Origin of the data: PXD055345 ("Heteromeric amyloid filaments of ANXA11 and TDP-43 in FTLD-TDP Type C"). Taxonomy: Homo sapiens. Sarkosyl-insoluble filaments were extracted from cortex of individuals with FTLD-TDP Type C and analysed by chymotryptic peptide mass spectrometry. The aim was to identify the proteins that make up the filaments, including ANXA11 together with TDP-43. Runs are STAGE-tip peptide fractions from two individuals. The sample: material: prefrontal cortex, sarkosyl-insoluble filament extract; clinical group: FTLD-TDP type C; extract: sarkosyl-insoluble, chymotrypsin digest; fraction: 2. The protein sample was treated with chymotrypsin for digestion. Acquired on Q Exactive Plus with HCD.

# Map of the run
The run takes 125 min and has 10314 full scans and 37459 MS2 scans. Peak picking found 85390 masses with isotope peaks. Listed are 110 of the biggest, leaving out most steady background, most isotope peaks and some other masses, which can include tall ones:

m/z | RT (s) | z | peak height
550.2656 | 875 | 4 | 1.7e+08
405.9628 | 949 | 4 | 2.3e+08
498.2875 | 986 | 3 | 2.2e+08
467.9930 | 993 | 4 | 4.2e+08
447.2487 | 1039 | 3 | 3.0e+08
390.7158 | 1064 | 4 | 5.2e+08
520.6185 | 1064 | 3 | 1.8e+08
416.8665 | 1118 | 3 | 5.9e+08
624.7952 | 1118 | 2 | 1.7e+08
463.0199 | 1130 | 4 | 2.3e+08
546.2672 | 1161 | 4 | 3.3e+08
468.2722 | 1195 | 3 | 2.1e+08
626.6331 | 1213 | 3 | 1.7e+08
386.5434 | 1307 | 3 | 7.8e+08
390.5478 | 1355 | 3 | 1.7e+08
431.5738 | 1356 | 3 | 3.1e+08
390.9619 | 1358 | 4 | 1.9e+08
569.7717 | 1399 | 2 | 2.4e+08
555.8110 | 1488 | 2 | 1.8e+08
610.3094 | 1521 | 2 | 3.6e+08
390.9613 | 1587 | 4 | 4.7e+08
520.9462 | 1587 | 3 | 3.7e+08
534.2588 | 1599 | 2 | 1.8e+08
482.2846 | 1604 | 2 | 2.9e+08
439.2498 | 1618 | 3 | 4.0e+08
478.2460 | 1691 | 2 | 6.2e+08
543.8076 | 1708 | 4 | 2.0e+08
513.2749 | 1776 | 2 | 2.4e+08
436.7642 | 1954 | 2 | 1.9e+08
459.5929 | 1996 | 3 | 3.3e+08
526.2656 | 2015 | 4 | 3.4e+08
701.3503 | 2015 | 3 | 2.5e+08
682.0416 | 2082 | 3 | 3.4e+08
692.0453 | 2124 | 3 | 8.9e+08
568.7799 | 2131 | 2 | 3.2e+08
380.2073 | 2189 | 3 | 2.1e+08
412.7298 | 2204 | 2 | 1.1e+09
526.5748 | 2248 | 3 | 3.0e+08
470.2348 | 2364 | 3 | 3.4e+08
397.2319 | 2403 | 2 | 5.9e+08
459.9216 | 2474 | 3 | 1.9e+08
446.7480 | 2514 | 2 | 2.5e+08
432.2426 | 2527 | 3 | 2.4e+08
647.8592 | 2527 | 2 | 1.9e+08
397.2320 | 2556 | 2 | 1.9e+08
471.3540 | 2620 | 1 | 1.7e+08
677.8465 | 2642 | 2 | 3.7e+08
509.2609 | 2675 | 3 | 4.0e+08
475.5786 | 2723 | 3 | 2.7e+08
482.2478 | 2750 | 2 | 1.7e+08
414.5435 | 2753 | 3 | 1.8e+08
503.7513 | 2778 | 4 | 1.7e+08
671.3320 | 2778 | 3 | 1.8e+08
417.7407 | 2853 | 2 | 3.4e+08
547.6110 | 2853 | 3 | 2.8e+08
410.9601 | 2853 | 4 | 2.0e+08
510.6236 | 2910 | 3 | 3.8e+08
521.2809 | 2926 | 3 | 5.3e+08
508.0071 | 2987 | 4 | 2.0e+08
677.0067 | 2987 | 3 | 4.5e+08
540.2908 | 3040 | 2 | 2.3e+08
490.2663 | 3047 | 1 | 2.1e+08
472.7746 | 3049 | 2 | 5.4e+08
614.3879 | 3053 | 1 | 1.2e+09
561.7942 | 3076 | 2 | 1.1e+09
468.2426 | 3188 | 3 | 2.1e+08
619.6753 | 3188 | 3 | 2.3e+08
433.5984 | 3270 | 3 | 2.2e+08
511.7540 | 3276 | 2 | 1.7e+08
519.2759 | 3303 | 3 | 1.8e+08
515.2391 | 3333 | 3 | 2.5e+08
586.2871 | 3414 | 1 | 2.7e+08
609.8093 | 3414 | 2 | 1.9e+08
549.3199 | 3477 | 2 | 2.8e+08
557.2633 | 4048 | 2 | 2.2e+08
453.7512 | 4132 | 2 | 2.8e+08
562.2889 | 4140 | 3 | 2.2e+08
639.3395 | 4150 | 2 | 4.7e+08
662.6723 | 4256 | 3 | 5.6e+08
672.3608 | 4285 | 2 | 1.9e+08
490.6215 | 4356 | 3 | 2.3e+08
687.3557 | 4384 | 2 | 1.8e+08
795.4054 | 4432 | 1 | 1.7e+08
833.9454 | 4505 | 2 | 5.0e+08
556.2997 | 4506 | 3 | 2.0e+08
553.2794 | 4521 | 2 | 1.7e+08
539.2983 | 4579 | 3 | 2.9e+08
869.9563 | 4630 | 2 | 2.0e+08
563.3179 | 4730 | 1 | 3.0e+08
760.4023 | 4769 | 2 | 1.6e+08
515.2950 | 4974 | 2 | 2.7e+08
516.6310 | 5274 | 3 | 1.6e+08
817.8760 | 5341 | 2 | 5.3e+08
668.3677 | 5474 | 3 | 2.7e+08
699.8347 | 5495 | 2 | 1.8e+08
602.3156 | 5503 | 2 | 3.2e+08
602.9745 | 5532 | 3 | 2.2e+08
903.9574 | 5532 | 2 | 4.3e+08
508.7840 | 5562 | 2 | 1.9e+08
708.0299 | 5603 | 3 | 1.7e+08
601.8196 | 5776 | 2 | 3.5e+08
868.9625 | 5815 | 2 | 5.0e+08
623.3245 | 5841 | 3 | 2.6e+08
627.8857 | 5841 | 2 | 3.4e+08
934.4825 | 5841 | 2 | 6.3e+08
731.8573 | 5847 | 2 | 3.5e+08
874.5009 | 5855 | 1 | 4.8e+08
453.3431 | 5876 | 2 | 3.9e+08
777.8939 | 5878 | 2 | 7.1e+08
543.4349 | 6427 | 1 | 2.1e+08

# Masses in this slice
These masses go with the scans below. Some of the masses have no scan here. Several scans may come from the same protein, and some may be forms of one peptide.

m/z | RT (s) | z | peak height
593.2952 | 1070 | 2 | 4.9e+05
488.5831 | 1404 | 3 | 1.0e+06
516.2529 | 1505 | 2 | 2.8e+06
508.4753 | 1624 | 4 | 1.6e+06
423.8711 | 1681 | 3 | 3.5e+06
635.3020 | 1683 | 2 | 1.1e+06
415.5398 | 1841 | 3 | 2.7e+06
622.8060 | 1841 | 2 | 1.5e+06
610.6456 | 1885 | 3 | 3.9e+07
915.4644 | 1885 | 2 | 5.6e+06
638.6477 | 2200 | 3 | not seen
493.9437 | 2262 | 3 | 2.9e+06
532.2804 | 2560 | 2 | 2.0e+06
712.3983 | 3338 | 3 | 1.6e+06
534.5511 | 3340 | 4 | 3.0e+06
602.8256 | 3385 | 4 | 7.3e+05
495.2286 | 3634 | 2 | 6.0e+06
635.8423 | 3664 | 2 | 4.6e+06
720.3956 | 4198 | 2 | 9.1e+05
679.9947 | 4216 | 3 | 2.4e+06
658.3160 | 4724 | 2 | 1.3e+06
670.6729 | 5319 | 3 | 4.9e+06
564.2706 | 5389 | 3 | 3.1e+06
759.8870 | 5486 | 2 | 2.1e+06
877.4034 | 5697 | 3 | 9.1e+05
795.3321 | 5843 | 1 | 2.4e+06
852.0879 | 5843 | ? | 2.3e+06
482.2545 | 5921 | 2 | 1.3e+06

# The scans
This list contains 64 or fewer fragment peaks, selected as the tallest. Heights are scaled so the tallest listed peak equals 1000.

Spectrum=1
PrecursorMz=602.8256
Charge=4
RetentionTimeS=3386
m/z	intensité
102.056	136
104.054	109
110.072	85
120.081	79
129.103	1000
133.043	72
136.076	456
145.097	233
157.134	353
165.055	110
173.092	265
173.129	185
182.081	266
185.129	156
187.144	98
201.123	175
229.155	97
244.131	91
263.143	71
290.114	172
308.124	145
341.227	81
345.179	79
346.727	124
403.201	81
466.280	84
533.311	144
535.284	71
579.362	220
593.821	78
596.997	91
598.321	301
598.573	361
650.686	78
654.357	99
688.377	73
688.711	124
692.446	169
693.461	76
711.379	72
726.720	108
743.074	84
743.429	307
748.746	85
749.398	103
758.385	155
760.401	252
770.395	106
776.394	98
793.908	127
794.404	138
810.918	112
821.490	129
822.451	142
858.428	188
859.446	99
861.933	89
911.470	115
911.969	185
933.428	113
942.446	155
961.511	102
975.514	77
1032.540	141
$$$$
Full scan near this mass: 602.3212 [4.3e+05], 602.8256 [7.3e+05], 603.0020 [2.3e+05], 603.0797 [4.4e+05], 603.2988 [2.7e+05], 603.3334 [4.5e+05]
Marked peaks:
E immonium	102.06
Y immonium	136.08
b3^2	173.09
y1	182.08
b3	345.18
y5^2	346.73
y3	466.28
y4	579.36
precursor-17^4	598.32
precursor-17^4+i	598.57
y16^3	650.69
y17^3	688.38
y17^3+i	688.71
y5	692.45
y18^3	726.72
b13^2	758.39
y19^3	760.40
b14^2	793.91
b14^2+i	794.40
y6	821.49
b15^2	858.43
y14^2	861.93
y15^2	911.47
y15^2+i	911.97
y16^2	975.51
Peptide candidates:
  KTDIKVVDRDSEEAEIIRKY selected as M+1 - firm, 99%

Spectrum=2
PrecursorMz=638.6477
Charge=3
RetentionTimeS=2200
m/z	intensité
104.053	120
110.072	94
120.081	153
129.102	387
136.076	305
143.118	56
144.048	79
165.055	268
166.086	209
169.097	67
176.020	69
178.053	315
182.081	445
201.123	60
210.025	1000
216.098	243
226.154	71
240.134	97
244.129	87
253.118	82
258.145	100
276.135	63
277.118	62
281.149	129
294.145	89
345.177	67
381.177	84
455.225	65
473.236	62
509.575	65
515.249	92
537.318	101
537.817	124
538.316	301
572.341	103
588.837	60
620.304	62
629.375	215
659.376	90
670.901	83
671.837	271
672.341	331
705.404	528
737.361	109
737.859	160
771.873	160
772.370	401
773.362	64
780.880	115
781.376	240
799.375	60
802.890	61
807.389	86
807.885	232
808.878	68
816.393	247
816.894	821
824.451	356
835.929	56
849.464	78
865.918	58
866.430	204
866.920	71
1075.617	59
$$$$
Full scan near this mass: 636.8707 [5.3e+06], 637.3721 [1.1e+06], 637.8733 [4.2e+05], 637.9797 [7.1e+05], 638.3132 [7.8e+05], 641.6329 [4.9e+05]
Marked peaks:
M immonium	104.05
Y immonium	136.08
y1	182.08
SAV-18 internal	240.13
SAV internal	258.15
y2	281.15
b12^2	671.84
b12^2+i	672.34
b13^2	737.36
b13^2+i	737.86
b14-18^2	771.87
b14-17^2	772.37
b14^2	780.88
b14^2+i	781.38
b15-18^2	807.39
b15-17^2	807.89
b15^2	816.39
b15^2+i	816.89
b16^2	865.92
Peptide candidates:
  KRAKALDQSDNDMSAVY selected as M+2 - good, 90%

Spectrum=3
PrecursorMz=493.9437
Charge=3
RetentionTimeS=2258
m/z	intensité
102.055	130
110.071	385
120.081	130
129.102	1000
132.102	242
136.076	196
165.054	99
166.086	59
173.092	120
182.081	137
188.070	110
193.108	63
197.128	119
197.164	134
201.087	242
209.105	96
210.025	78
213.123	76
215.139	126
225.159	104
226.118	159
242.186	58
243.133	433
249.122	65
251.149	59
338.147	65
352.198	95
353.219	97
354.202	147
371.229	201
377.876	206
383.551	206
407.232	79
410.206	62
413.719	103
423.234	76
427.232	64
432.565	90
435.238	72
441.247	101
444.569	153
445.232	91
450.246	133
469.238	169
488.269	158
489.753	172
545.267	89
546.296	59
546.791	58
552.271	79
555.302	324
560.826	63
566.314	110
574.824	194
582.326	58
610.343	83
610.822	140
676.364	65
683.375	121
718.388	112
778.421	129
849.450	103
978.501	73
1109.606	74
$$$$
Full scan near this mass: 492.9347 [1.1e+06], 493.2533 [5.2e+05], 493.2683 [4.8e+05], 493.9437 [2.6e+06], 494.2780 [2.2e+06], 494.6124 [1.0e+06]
Marked peaks:
E immonium	102.06
H immonium	110.07
y1	132.10
b2-17	225.16
y4-18^2	226.12
b2	242.19
y2-18	243.13
HAE internal	338.15
TIH internal	352.20
b3-18	353.22
b3-17	354.20
b3	371.23
TIHA internal	423.23
PSNK internal	427.23
y4	469.24
precursor-17^3	488.27
y10-18^2	546.30
y10-17^2	546.79
y10^2	555.30
b10-17^2	566.31
b10^2	574.82
y5	582.33
b11^2	610.34
y11-18^2	610.82
y12^2	676.36
y6	683.38
y10	1109.61
Peptide candidates:
  KLEPSNKTIHAEL - firm, 99%

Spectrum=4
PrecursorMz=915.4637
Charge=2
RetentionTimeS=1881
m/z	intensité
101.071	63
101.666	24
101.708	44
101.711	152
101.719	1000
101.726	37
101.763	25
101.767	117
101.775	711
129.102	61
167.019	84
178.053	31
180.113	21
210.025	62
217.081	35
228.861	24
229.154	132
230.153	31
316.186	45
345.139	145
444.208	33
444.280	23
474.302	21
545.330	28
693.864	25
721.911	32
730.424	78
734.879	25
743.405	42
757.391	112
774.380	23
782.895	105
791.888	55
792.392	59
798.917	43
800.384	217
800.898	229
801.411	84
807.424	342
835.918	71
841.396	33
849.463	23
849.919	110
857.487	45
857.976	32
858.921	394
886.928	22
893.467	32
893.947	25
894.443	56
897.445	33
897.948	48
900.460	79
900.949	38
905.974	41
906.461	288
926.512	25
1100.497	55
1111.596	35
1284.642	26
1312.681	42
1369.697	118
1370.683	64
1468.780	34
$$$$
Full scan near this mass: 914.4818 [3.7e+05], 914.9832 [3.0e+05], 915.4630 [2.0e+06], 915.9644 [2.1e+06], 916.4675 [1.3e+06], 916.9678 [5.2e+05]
Marked peaks:
Q immonium	101.07
b2	217.08
b3	345.14
b4	444.21
y4	474.30
y5	545.33
y17^2	693.86
y8	730.42
y18-17^2	734.88
y18^2	743.41
y19-17^2	798.92
b19^2	800.38
y19^2	807.42
b20-17^2	841.40
b20^2	849.92
precursor-18^2	906.46
y10-17	926.51
b13	1100.50
y13-17	1111.60
y16-17	1312.68
y17-17	1369.70
y18-17	1468.78
Peptide candidates:
  SEQVGGGSGGAGRGGAASRVL - good, 90%

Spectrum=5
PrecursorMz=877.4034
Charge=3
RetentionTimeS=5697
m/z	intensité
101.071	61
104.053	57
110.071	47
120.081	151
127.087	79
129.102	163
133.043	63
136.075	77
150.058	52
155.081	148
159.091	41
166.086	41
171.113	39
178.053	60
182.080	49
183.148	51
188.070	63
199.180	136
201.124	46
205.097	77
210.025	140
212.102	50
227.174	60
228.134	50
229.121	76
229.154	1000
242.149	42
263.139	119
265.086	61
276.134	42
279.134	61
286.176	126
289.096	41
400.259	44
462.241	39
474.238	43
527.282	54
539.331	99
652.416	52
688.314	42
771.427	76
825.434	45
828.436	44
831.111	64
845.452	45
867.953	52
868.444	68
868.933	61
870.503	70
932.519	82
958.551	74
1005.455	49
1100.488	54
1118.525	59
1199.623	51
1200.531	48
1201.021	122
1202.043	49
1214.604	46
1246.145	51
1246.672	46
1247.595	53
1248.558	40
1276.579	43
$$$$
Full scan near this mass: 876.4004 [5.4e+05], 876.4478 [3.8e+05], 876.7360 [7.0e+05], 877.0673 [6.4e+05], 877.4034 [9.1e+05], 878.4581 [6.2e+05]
Marked peaks: none made
Peptide candidates: unassigned

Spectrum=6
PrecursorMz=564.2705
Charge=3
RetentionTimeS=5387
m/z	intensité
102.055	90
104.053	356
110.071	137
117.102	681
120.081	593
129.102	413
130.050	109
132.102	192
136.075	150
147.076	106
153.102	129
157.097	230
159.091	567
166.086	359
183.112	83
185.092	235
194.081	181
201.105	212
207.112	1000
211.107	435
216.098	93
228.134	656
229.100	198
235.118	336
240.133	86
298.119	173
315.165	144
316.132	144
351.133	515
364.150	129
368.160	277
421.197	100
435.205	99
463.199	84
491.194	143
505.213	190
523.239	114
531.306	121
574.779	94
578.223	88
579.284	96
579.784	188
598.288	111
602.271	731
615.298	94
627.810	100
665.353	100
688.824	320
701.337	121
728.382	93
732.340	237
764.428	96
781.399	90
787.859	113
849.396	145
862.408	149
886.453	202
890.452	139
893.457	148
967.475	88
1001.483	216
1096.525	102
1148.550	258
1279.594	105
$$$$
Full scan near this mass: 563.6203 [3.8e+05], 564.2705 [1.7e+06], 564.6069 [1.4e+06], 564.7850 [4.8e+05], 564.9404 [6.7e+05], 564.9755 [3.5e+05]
Marked peaks:
M immonium	104.05
H immonium	110.07
F immonium	120.08
Y immonium	136.08
SP-28 internal	157.10
W immonium	159.09
SP internal	185.09
PM-28 internal	201.11
b2-17	211.11
QS internal	216.10
b2	228.13
PM internal	229.10
PH internal	235.12
SPM-18 internal	298.12
b3	315.17
SPM internal	316.13
y2	368.16
PHW internal	421.20
SPMF internal	463.20
PMFD internal	491.19
y3	505.21
y9^2	574.78
y4	602.27
y11^2	688.82
y5	701.34
y12^2	732.34
y13-17^2	787.86
y7	886.45
y8	1001.48
y9	1148.55
y10	1279.59
Peptide candidates:
  VQSPMFDGKVPHWY - firm, 99%

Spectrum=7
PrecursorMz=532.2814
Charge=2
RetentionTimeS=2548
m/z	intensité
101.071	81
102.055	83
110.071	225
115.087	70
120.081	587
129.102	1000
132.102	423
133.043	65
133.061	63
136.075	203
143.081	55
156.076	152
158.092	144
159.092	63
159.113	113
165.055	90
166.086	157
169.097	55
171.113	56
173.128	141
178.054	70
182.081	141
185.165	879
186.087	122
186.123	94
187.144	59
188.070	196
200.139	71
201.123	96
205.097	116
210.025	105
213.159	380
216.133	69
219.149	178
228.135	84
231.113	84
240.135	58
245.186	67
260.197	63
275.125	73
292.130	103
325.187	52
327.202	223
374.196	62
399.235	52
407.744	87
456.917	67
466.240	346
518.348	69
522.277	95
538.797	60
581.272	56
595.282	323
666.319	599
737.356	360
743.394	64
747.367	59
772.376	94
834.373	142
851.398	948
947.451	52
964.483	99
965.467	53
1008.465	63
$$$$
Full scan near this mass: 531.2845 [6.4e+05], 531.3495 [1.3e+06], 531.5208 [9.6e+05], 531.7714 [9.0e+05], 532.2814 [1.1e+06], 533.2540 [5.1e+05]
Marked peaks:
E immonium	102.06
AA-28 internal	115.09
F immonium	120.08
AA internal	143.08
NA-28 internal	158.09
y1	166.09
a2	185.17
NA internal	186.09
LN-28 internal	200.14
b2	213.16
LN internal	228.14
b3	327.20
y4	466.24
y5	595.28
y6	666.32
y7	737.36
y8-17	834.37
y8	851.40
y9-17	947.45
y9	964.48
Peptide candidates:
  VLNAAEGRSF - firm, 99%

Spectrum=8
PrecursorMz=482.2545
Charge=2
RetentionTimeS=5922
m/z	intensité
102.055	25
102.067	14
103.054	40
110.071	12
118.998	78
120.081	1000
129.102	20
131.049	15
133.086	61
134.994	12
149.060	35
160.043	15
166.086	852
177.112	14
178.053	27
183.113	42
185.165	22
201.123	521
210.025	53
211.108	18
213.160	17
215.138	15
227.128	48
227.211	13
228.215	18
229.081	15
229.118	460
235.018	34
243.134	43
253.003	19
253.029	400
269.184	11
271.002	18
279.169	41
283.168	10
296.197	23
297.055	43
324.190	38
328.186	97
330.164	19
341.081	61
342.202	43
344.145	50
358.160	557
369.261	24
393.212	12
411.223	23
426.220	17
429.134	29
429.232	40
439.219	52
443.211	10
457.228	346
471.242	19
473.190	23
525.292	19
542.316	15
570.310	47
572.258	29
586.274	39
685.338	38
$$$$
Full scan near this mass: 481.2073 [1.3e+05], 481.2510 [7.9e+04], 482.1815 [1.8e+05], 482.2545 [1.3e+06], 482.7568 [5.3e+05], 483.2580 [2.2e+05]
Marked peaks:
E immonium	102.06
F immonium	120.08
y1	166.09
VI-28 internal	185.17
a2	201.12
b2-18	211.11
VI internal	213.16
LE-28 internal	215.14
b2	229.12
LE internal	243.13
y2	279.17
LEV-18 internal	324.19
VID internal	328.19
a3	330.16
LEV internal	342.20
b3	358.16
a4	429.23
b4-18	439.22
b4	457.23
a5	542.32
b5	570.31
b6	685.34
Peptide candidates:
  DLEVIDIF - good, 95%

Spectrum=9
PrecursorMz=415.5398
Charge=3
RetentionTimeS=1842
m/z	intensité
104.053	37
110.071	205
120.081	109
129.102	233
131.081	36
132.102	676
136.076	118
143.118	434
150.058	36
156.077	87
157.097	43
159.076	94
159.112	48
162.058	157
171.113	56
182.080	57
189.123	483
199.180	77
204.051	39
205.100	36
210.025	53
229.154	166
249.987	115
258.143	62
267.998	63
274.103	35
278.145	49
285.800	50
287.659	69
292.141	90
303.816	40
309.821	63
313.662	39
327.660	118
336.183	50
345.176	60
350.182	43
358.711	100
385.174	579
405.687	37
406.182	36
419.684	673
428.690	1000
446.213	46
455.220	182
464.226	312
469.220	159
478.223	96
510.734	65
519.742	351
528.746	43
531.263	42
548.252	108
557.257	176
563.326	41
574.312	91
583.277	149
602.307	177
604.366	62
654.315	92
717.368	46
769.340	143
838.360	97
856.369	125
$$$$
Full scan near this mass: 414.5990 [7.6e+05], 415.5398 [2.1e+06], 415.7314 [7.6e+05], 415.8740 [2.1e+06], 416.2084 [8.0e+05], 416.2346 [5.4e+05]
Marked peaks:
M immonium	104.05
H immonium	110.07
TG-28 internal	131.08
y1	132.10
TG internal	159.08
y2-18	171.11
y2	189.12
a2	205.10
VTG internal	258.14
ADS internal	274.10
b5^2	292.14
b6^2	327.66
SVTG internal	345.18
b7^2	385.17
b8-18^2	419.68
b8^2	428.69
b4	446.21
b9-18^2	469.22
b9^2	478.22
b10-18^2	519.74
b10^2	528.75
b11-18^2	548.25
b11^2	557.26
b5	583.28
b6	654.32
b7	769.34
b8-18	838.36
b8	856.37
Peptide candidates:
  TMRGHADSVTGL - firm, 99%

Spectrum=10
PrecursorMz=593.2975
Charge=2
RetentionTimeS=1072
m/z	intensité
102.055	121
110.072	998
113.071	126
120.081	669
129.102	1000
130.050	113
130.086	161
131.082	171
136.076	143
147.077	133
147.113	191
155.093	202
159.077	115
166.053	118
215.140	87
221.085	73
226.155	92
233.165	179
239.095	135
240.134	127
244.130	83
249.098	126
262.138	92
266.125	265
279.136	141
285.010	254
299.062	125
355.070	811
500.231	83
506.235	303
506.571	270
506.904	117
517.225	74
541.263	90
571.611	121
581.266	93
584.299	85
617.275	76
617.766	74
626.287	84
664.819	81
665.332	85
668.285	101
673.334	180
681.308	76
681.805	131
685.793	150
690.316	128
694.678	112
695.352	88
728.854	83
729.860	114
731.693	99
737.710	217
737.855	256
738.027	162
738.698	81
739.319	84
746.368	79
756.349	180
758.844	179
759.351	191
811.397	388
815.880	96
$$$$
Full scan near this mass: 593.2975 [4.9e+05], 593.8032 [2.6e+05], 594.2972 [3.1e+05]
Marked peaks: none made
Peptide candidates: unassigned

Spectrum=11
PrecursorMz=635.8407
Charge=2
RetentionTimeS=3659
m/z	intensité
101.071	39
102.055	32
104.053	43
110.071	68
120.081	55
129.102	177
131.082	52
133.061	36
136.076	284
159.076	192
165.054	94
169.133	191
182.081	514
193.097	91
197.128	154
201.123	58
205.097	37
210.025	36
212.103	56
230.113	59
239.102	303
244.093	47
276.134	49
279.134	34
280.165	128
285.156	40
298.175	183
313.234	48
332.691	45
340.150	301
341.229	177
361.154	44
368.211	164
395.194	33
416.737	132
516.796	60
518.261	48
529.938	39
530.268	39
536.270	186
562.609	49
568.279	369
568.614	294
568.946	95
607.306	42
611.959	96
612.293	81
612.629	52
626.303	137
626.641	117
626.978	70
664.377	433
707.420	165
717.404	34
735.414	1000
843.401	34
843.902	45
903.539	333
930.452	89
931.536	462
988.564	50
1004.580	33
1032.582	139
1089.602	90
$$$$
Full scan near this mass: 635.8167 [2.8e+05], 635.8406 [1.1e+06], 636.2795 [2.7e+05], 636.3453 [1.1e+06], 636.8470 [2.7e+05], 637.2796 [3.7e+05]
Marked peaks:
E immonium	102.06
TG-28 internal	131.08
Y immonium	136.08
TG internal	159.08
PV-28 internal	169.13
y1	182.08
PV internal	197.13
VT internal	201.12
y2	239.10
PVT-18 internal	280.17
PVT internal	298.18
a3	313.23
b6^2	332.69
y3	340.15
b3	341.23
b7^2	368.21
APPE internal	395.19
b8^2	416.74
b10^2	516.80
y5-18	518.26
y5	536.27
y6	607.31
b6	664.38
a7	707.42
b7-18	717.40
b7	735.41
a9	903.54
y9	930.45
b9	931.54
b10	1032.58
b11	1089.60
Peptide candidates:
  RIAPPEAPVTGY - firm, 99%

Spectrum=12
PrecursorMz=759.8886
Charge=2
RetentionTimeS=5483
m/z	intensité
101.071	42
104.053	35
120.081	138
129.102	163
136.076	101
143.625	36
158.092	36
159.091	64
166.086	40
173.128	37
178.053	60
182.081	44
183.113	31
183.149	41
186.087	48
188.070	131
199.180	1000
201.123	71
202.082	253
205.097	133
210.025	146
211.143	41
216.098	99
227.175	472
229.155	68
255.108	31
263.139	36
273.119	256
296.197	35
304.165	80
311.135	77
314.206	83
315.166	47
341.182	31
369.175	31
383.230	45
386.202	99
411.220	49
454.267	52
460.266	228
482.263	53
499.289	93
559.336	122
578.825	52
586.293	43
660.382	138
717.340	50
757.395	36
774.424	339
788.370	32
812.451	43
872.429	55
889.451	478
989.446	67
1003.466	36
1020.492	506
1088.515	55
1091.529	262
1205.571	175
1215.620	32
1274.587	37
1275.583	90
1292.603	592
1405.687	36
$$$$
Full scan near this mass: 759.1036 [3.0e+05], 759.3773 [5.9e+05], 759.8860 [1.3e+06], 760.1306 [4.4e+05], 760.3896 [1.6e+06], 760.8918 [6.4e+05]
Marked peaks:
M immonium	104.05
NA-28 internal	158.09
W immonium	159.09
LS-28 internal	173.13
LS-18 internal	183.11
NA internal	186.09
a2	199.18
LS internal	201.12
SN internal	202.08
y1	205.10
NT internal	216.10
b2	227.18
SNA-18 internal	255.11
SNA internal	273.12
b3-18	296.20
y2	304.17
b3	314.21
LSN internal	315.17
LSNA internal	386.20
b4-17	411.22
y3	460.27
b5-17	482.26
b5	499.29
y4	559.34
y5	660.38
y6-17	757.40
y6	774.42
y7-17	872.43
y7	889.45
y8-17	1003.47
y8	1020.49
y9	1091.53
y10	1205.57
b11	1215.62
y11-18	1274.59
y11-17	1275.58
y11	1292.60
y12	1405.69
Peptide candidates:
  LLSNAMDNTVRVW - firm, 99%

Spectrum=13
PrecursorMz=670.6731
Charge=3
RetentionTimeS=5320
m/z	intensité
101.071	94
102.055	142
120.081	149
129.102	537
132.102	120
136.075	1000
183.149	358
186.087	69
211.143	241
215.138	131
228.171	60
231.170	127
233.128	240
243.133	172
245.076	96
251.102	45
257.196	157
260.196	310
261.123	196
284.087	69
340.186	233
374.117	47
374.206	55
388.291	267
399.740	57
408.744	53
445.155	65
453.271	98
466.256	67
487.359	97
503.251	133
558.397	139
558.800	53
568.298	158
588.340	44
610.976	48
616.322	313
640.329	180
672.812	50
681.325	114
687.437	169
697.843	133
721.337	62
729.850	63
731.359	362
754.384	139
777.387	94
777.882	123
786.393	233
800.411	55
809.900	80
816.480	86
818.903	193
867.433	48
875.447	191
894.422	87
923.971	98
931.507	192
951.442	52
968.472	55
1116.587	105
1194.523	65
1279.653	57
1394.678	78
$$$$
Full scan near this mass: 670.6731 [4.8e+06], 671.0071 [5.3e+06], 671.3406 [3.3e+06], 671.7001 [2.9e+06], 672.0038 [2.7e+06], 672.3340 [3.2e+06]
Marked peaks:
Q immonium	101.07
E immonium	102.06
y1	132.10
Y immonium	136.08
PL-28 internal	183.15
GQ internal	186.09
PL internal	211.14
LE-28 internal	215.14
VK internal	228.17
a2	233.13
LE internal	243.13
DE internal	245.08
KK internal	257.20
y2	260.20
b2	261.12
PLE internal	340.19
DEE internal	374.12
b3	374.21
y3	388.29
y7-18^2	399.74
y7^2	408.74
DEEA internal	445.16
PLEI internal	453.27
y8^2	466.26
y4	487.36
b4	503.25
y5	558.40
y10^2	558.80
PLEID internal	568.30
y16^3	616.32
y11^2	640.33
y6	687.44
y12^2	697.84
b6	731.36
y13^2	754.38
y14-18^2	809.90
y7	816.48
y14^2	818.90
y15^2	875.45
b7	894.42
y16^2	923.97
y8	931.51
b8	951.44
y10	1116.59
b10	1194.52
y11	1279.65
y12	1394.68
Peptide candidates:
  YPLEIDYGQDEEAVKKL - firm, 99%

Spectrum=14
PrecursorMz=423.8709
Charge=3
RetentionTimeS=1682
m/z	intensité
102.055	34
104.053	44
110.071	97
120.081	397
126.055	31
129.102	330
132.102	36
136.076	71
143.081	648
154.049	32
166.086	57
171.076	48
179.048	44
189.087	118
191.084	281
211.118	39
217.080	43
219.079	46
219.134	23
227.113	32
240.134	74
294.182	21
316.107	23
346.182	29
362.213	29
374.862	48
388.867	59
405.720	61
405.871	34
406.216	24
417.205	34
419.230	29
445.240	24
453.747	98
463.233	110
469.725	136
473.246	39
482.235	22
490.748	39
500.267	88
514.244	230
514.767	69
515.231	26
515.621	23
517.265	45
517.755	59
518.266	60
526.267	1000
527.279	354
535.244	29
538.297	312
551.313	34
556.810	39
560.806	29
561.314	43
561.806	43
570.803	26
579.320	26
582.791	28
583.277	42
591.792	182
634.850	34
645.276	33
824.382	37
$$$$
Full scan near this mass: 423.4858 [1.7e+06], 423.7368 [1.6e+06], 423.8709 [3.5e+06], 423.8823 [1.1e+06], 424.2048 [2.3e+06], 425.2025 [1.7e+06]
Marked peaks:
M immonium	104.05
y1	132.10
Y immonium	136.08
a2	191.08
b2	219.08
y2	219.13
y8-17^2	482.24
y8^2	490.75
y9-18^2	517.27
y9-17^2	517.76
y9^2	526.27
y4	538.30
y10-17^2	583.28
y10^2	591.79
y7	824.38
Peptide candidates:
  SMARNGDYRSL - firm, 99%

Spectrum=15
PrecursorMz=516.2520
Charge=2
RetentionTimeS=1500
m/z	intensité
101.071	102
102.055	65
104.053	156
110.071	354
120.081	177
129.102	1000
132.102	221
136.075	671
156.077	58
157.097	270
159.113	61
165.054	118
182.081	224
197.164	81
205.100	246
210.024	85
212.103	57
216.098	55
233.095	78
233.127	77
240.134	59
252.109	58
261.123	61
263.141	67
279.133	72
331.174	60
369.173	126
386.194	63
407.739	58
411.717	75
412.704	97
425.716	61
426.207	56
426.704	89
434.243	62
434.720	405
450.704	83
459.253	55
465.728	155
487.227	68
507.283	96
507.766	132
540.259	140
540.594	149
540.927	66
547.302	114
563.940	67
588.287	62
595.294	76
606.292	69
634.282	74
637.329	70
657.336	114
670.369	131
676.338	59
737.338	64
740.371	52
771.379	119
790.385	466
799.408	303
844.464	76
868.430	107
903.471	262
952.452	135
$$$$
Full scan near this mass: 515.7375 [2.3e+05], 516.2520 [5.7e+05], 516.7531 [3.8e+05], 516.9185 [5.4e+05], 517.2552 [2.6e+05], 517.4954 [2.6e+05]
Marked peaks:
E immonium	102.06
M immonium	104.05
H immonium	110.07
y1	132.10
Y immonium	136.08
a2	233.13
b2	261.12
y2	263.14
y6^2	386.19
y7-18^2	425.72
y7-17^2	426.21
y7^2	434.72
b7^2	450.70
y5	657.34
PNHKEM internal	737.34
y6	771.38
y7	868.43
Peptide candidates:
  YPNHKEML - firm, 98%

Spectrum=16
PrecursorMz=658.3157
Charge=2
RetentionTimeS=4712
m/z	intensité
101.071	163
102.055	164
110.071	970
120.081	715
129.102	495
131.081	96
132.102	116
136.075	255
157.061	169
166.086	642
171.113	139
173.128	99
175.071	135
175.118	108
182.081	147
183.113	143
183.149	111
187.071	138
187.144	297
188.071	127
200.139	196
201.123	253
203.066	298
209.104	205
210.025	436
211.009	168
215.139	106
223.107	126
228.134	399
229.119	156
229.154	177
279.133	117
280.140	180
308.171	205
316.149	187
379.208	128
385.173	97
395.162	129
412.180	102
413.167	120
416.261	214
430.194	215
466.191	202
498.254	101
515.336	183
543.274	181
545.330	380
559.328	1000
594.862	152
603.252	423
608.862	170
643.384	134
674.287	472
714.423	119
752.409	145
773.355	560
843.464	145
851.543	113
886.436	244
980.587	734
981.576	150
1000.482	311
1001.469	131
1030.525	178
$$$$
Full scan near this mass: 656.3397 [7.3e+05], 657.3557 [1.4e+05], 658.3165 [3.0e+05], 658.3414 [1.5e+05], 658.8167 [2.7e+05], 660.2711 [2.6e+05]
Marked peaks:
H immonium	110.07
F immonium	120.08
y1	166.09
a2	175.07
b2	203.07
y2	223.11
AHA internal	280.14
VAH internal	308.17
b3	316.15
VAHA internal	379.21
b4-18	412.18
b4-17	413.17
b4	430.19
y5	466.19
b5	543.27
y6	603.25
y7	674.29
y8	773.36
y9	886.44
y10	1000.48
Peptide candidates:
  SDLNLVAHAN[Deamidated]GGF - good, 95%

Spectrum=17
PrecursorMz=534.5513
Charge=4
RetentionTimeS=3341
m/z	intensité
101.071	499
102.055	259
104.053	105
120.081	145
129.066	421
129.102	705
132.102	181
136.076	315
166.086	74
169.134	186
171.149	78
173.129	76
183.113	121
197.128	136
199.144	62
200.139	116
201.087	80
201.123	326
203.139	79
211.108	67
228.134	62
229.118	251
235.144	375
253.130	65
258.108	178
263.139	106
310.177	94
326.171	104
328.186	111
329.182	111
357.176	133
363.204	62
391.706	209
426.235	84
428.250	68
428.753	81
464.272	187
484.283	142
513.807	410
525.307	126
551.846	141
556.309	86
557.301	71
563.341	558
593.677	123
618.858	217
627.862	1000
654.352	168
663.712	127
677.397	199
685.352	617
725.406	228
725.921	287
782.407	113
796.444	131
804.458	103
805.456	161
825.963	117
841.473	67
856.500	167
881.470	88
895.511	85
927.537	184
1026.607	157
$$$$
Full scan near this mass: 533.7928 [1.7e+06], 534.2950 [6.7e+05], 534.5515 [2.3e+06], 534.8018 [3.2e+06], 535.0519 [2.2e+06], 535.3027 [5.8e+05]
Marked peaks:
a2	101.07
E immonium	102.06
b2	129.07
y1	132.10
PV-28 internal	169.13
VV-28 internal	171.15
PV internal	197.13
VV internal	199.14
KA internal	200.14
AE internal	201.09
EV-28 internal	201.12
y2	203.14
EV-18 internal	211.11
EV internal	229.12
b3	258.11
VEV-18 internal	310.18
EPV internal	326.17
VEV internal	328.19
a4	329.18
b4	357.18
b8^2	391.71
KAEP internal	426.24
AEVK internal	428.25
y9^2	428.75
y10^2	464.27
y15^3	484.28
y11^2	513.81
b6	556.31
y12^2	563.34
y18^3	593.68
y13-18^2	618.86
y13^2	627.86
y14^2	677.40
b7	685.35
y15^2	725.92
b8	782.41
y17^2	825.96
y9	856.50
b9	881.47
y10	927.54
y11	1026.61
Peptide candidates:
  GAEVKAEPVEVVAPRGKSGAAL - firm, 99%

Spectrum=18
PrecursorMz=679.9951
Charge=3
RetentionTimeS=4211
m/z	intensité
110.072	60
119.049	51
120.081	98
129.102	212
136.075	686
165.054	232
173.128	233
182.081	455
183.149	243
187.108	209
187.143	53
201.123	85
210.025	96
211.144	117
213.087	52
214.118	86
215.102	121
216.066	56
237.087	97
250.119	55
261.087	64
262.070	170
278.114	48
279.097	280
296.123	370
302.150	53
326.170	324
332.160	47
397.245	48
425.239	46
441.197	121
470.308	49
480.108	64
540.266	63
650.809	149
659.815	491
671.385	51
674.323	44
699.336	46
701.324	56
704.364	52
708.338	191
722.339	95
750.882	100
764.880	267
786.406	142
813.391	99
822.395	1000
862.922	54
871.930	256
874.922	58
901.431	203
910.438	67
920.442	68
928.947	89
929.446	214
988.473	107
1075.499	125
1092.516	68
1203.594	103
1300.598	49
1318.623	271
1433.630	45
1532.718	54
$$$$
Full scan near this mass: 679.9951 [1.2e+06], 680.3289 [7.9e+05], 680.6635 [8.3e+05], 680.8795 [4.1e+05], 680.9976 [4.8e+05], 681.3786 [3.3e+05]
Marked peaks:
Y immonium	136.08
a2	173.13
y1	182.08
PI-28 internal	183.15
DV-28 internal	187.11
b2	201.12
PI internal	211.14
DP internal	213.09
VN internal	214.12
DV internal	215.10
y2-18	278.11
y2-17	279.10
y2	296.12
DPI internal	326.17
PIDV internal	425.24
DPID internal	441.20
b4	470.31
b13-18^2	650.81
b13^2	659.82
b7	671.39
precursor-17^3	674.32
b14-18^2	699.34
b14^2	708.34
b15^2	764.88
b8	786.41
b16-18^2	813.39
b16^2	822.40
b17-18^2	862.92
b17^2	871.93
b9	901.43
b18-17^2	920.44
b18^2	928.95
b10	988.47
b11	1075.50
b12	1203.59
b13-18	1300.60
b13	1318.62
Peptide candidates:
  SLLRGGSDDSSKDPIDVNY - firm, 99%

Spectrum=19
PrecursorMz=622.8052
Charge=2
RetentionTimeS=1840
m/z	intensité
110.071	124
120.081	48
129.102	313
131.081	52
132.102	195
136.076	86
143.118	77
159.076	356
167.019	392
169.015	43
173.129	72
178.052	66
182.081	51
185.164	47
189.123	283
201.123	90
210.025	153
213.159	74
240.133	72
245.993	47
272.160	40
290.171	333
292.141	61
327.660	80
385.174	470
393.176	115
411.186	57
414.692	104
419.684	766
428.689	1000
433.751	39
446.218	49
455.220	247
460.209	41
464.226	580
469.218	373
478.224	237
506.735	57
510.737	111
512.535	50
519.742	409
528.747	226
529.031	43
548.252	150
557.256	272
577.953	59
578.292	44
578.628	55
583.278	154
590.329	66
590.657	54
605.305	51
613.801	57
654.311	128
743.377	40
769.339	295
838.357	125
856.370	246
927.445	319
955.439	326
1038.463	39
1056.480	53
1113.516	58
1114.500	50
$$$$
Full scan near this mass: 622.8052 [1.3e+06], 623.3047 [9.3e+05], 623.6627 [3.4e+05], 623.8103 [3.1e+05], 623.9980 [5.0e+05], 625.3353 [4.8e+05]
Same neutral mass as scan 9, in a different charge state and at about the same time. Recurring here: that scan's b7^2, b8, b8^2, b9^2, b10^2, b11^2, y1 and y2.
Marked peaks:
H immonium	110.07
TG-28 internal	131.08
y1	132.10
TG internal	159.08
VT-28 internal	173.13
y2	189.12
VT internal	201.12
y3-18	272.16
y3	290.17
b6^2	327.66
b7^2	385.17
b8-18^2	419.68
b8^2	428.69
b4	446.22
b9-18^2	469.22
b9^2	478.22
b10-18^2	519.74
b10^2	528.75
b11-18^2	548.25
b11^2	557.26
b5	583.28
precursor-18^2	613.80
b6	654.31
b7	769.34
b8-18	838.36
b8	856.37
a9	927.45
b9	955.44
b10	1056.48
b11	1113.52
Peptide candidates:
  TMRGHADSVTGL - firm, 99%

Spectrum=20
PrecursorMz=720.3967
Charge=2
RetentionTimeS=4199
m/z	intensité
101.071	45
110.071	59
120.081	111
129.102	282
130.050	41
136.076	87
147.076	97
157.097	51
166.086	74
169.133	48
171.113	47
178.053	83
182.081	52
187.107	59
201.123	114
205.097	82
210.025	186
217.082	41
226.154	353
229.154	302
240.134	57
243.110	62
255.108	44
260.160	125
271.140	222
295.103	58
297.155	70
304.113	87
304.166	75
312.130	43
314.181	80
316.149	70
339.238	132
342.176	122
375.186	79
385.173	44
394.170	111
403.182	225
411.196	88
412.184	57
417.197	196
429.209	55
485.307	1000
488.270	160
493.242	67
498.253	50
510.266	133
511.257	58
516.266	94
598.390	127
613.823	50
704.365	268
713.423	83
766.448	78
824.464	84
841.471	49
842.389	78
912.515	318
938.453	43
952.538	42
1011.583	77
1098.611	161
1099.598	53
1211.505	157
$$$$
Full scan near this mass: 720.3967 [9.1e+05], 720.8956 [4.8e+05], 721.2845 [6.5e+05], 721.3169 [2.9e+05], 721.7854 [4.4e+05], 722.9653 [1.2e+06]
Marked peaks:
Q immonium	101.07
a2	129.10
y1-17	130.05
y1	147.08
b2	157.10
VA internal	171.11
SV internal	187.11
PK internal	226.15
GNA internal	243.11
y2	260.16
b3	271.14
a4	314.18
IPK internal	339.24
b4	342.18
b5-18	411.20
b5-17	412.18
b5	429.21
y4	485.31
b6-18	510.27
b6-17	511.26
y5	598.39
y6	713.42
y7	841.47
b9	842.39
y8	912.52
b10-17	938.45
y9	1011.58
y10	1098.61
Peptide candidates:
  VGNASVAQDIPKLQ - firm, 99%

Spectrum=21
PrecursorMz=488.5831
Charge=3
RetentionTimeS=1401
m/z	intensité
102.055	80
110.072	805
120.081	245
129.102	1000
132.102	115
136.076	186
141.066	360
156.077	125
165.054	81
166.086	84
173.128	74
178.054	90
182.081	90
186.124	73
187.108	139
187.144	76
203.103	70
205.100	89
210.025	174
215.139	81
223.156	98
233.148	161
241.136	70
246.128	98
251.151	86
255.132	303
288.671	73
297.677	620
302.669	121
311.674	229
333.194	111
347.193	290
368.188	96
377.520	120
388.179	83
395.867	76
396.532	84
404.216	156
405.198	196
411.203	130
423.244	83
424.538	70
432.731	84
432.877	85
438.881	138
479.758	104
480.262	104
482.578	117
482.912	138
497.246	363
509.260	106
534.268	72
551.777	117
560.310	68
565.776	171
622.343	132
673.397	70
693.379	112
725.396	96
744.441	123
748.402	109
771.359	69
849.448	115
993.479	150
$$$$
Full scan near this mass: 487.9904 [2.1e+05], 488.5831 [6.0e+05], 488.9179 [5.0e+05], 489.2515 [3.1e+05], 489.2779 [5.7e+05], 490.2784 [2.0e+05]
Marked peaks:
H immonium	110.07
y1	132.10
b3-17^2	203.10
y2-18	215.14
y2	233.15
b4-18^2	246.13
b4^2	255.13
b5-18^2	302.67
b5^2	311.67
b6^2	347.19
b7^2	404.22
b3-17	405.20
precursor-18^3	482.58
precursor-17^3	482.91
b9^2	497.25
b4	509.26
b10^2	565.78
b5	622.34
b6	693.38
y7	771.36
b9	993.48
Peptide candidates:
  HRQSLANADHTTL - firm, 99%

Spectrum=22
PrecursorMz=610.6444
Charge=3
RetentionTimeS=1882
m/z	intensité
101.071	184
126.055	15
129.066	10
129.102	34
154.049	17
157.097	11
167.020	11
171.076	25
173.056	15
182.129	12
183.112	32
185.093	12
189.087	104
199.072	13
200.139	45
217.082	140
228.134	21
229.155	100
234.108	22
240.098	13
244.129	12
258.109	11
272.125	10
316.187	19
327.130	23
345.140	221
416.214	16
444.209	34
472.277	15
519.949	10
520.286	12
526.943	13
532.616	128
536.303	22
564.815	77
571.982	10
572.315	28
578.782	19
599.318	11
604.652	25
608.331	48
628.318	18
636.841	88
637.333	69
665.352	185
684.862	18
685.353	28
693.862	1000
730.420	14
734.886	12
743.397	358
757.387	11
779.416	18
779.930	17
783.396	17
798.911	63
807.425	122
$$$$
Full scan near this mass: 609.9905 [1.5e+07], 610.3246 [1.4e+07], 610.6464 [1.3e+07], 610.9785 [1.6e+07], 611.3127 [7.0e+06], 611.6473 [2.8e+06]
Same neutral mass as scan 4, at another charge and at about the same time. Shared peaks include scan 4's b2, b3, b4, y8, y17^2, y18^2 and y19^2.
Marked peaks:
Q immonium	101.07
GA internal	129.07
VG-28 internal	129.10
VG internal	157.10
a2	189.09
b2-18	199.07
QV-28 internal	200.14
b2	217.08
QV internal	228.13
EQ-18 internal	240.10
EQ internal	258.11
b3-18	327.13
b3	345.14
a4	416.21
b4	444.21
y10^2	472.28
y12^2	536.30
y13^2	564.82
y14^2	608.33
y15^2	636.84
y16^2	665.35
y17-18^2	684.86
y17-17^2	685.35
y17^2	693.86
y8	730.42
y18-17^2	734.89
y18^2	743.40
y19-17^2	798.91
y19^2	807.43
Peptide candidates:
  SEQVGGGSGGAGRGGAASRVL - firm, 99%

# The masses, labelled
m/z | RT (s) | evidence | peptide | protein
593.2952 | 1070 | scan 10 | unassigned | -
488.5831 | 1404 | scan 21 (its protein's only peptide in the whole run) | HRQSLANADHTTL | VPS11 (rests on one peptide)
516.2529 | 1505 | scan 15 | YPNHKEML | SYN1 (or a close relative)
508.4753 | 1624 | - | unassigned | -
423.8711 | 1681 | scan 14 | SMARNGDYRSL | SYN1
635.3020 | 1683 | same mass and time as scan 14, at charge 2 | SMARNGDYRSL | SYN1
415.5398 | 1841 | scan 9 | TMRGHADSVTGL | SNRNP40
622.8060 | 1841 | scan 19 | TMRGHADSVTGL | SNRNP40
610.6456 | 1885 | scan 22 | SEQVGGGSGGAGRGGAASRVL | SYN1
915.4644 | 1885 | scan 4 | SEQVGGGSGGAGRGGAASRVL | SYN1
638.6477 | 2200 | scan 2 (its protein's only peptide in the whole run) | KRAKALDQSDNDMSAVY selected as M+2 | GLYR1 (rests on one peptide)
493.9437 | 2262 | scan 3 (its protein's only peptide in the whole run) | KLEPSNKTIHAEL | FKBP8 (or a close relative) (rests on one peptide)
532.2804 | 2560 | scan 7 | VLNAAEGRSF | DUSP3
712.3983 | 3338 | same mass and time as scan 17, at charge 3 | GAEVKAEPVEVVAPRGKSGAAL | PARP1
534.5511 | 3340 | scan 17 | GAEVKAEPVEVVAPRGKSGAAL | PARP1
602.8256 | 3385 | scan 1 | KTDIKVVDRDSEEAEIIRKY selected as M+1 | PARP1
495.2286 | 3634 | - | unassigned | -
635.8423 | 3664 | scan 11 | RIAPPEAPVTGY | PARP1
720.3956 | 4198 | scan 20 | VGNASVAQDIPKLQ | DUSP3
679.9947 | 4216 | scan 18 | SLLRGGSDDSSKDPIDVNY | PARP1
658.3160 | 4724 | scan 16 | SDLNLVAHAN[Deamidated]GGF | SYN1
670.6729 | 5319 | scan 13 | YPLEIDYGQDEEAVKKL | PARP1
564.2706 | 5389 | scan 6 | VQSPMFDGKVPHWY | PARP1
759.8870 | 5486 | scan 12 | LLSNAMDNTVRVW | SNRNP40
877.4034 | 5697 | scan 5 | unassigned | -
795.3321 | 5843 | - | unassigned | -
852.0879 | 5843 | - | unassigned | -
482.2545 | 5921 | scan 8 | DLEVIDIF | PARP1

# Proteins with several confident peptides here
- Scans 1, 6, 8, 11, 13, 17 and 18: 7 peptides of Poly [ADP-ribose] polymerase 1 (PARP1, P09874). These scans cover residues 39-52, 482-503, 639-655, 776-794, 798-817, 830-837 and 878-889 of its 1014 residues.
- Scans 4, 14, 15, 16 and 22: 4 peptides of Synapsin-1 (SYN1, P17600). These scans cover residues 96-116, 149-161, 191-201 and 252-259 of its 705 residues. 1 of the peptides could also come from a close relative.
- Scans 7 and 20: 2 peptides of Dual specificity protein phosphatase 3 (DUSP3, P51452). These scans cover residues 39-52 and 59-68 of its 185 residues.
- Scans 9, 12 and 19: 2 peptides of U5 small nuclear ribonucleoprotein 40 kDa protein (SNRNP40, Q96DI7). These scans cover residues 230-241 and 250-262 of its 357 residues.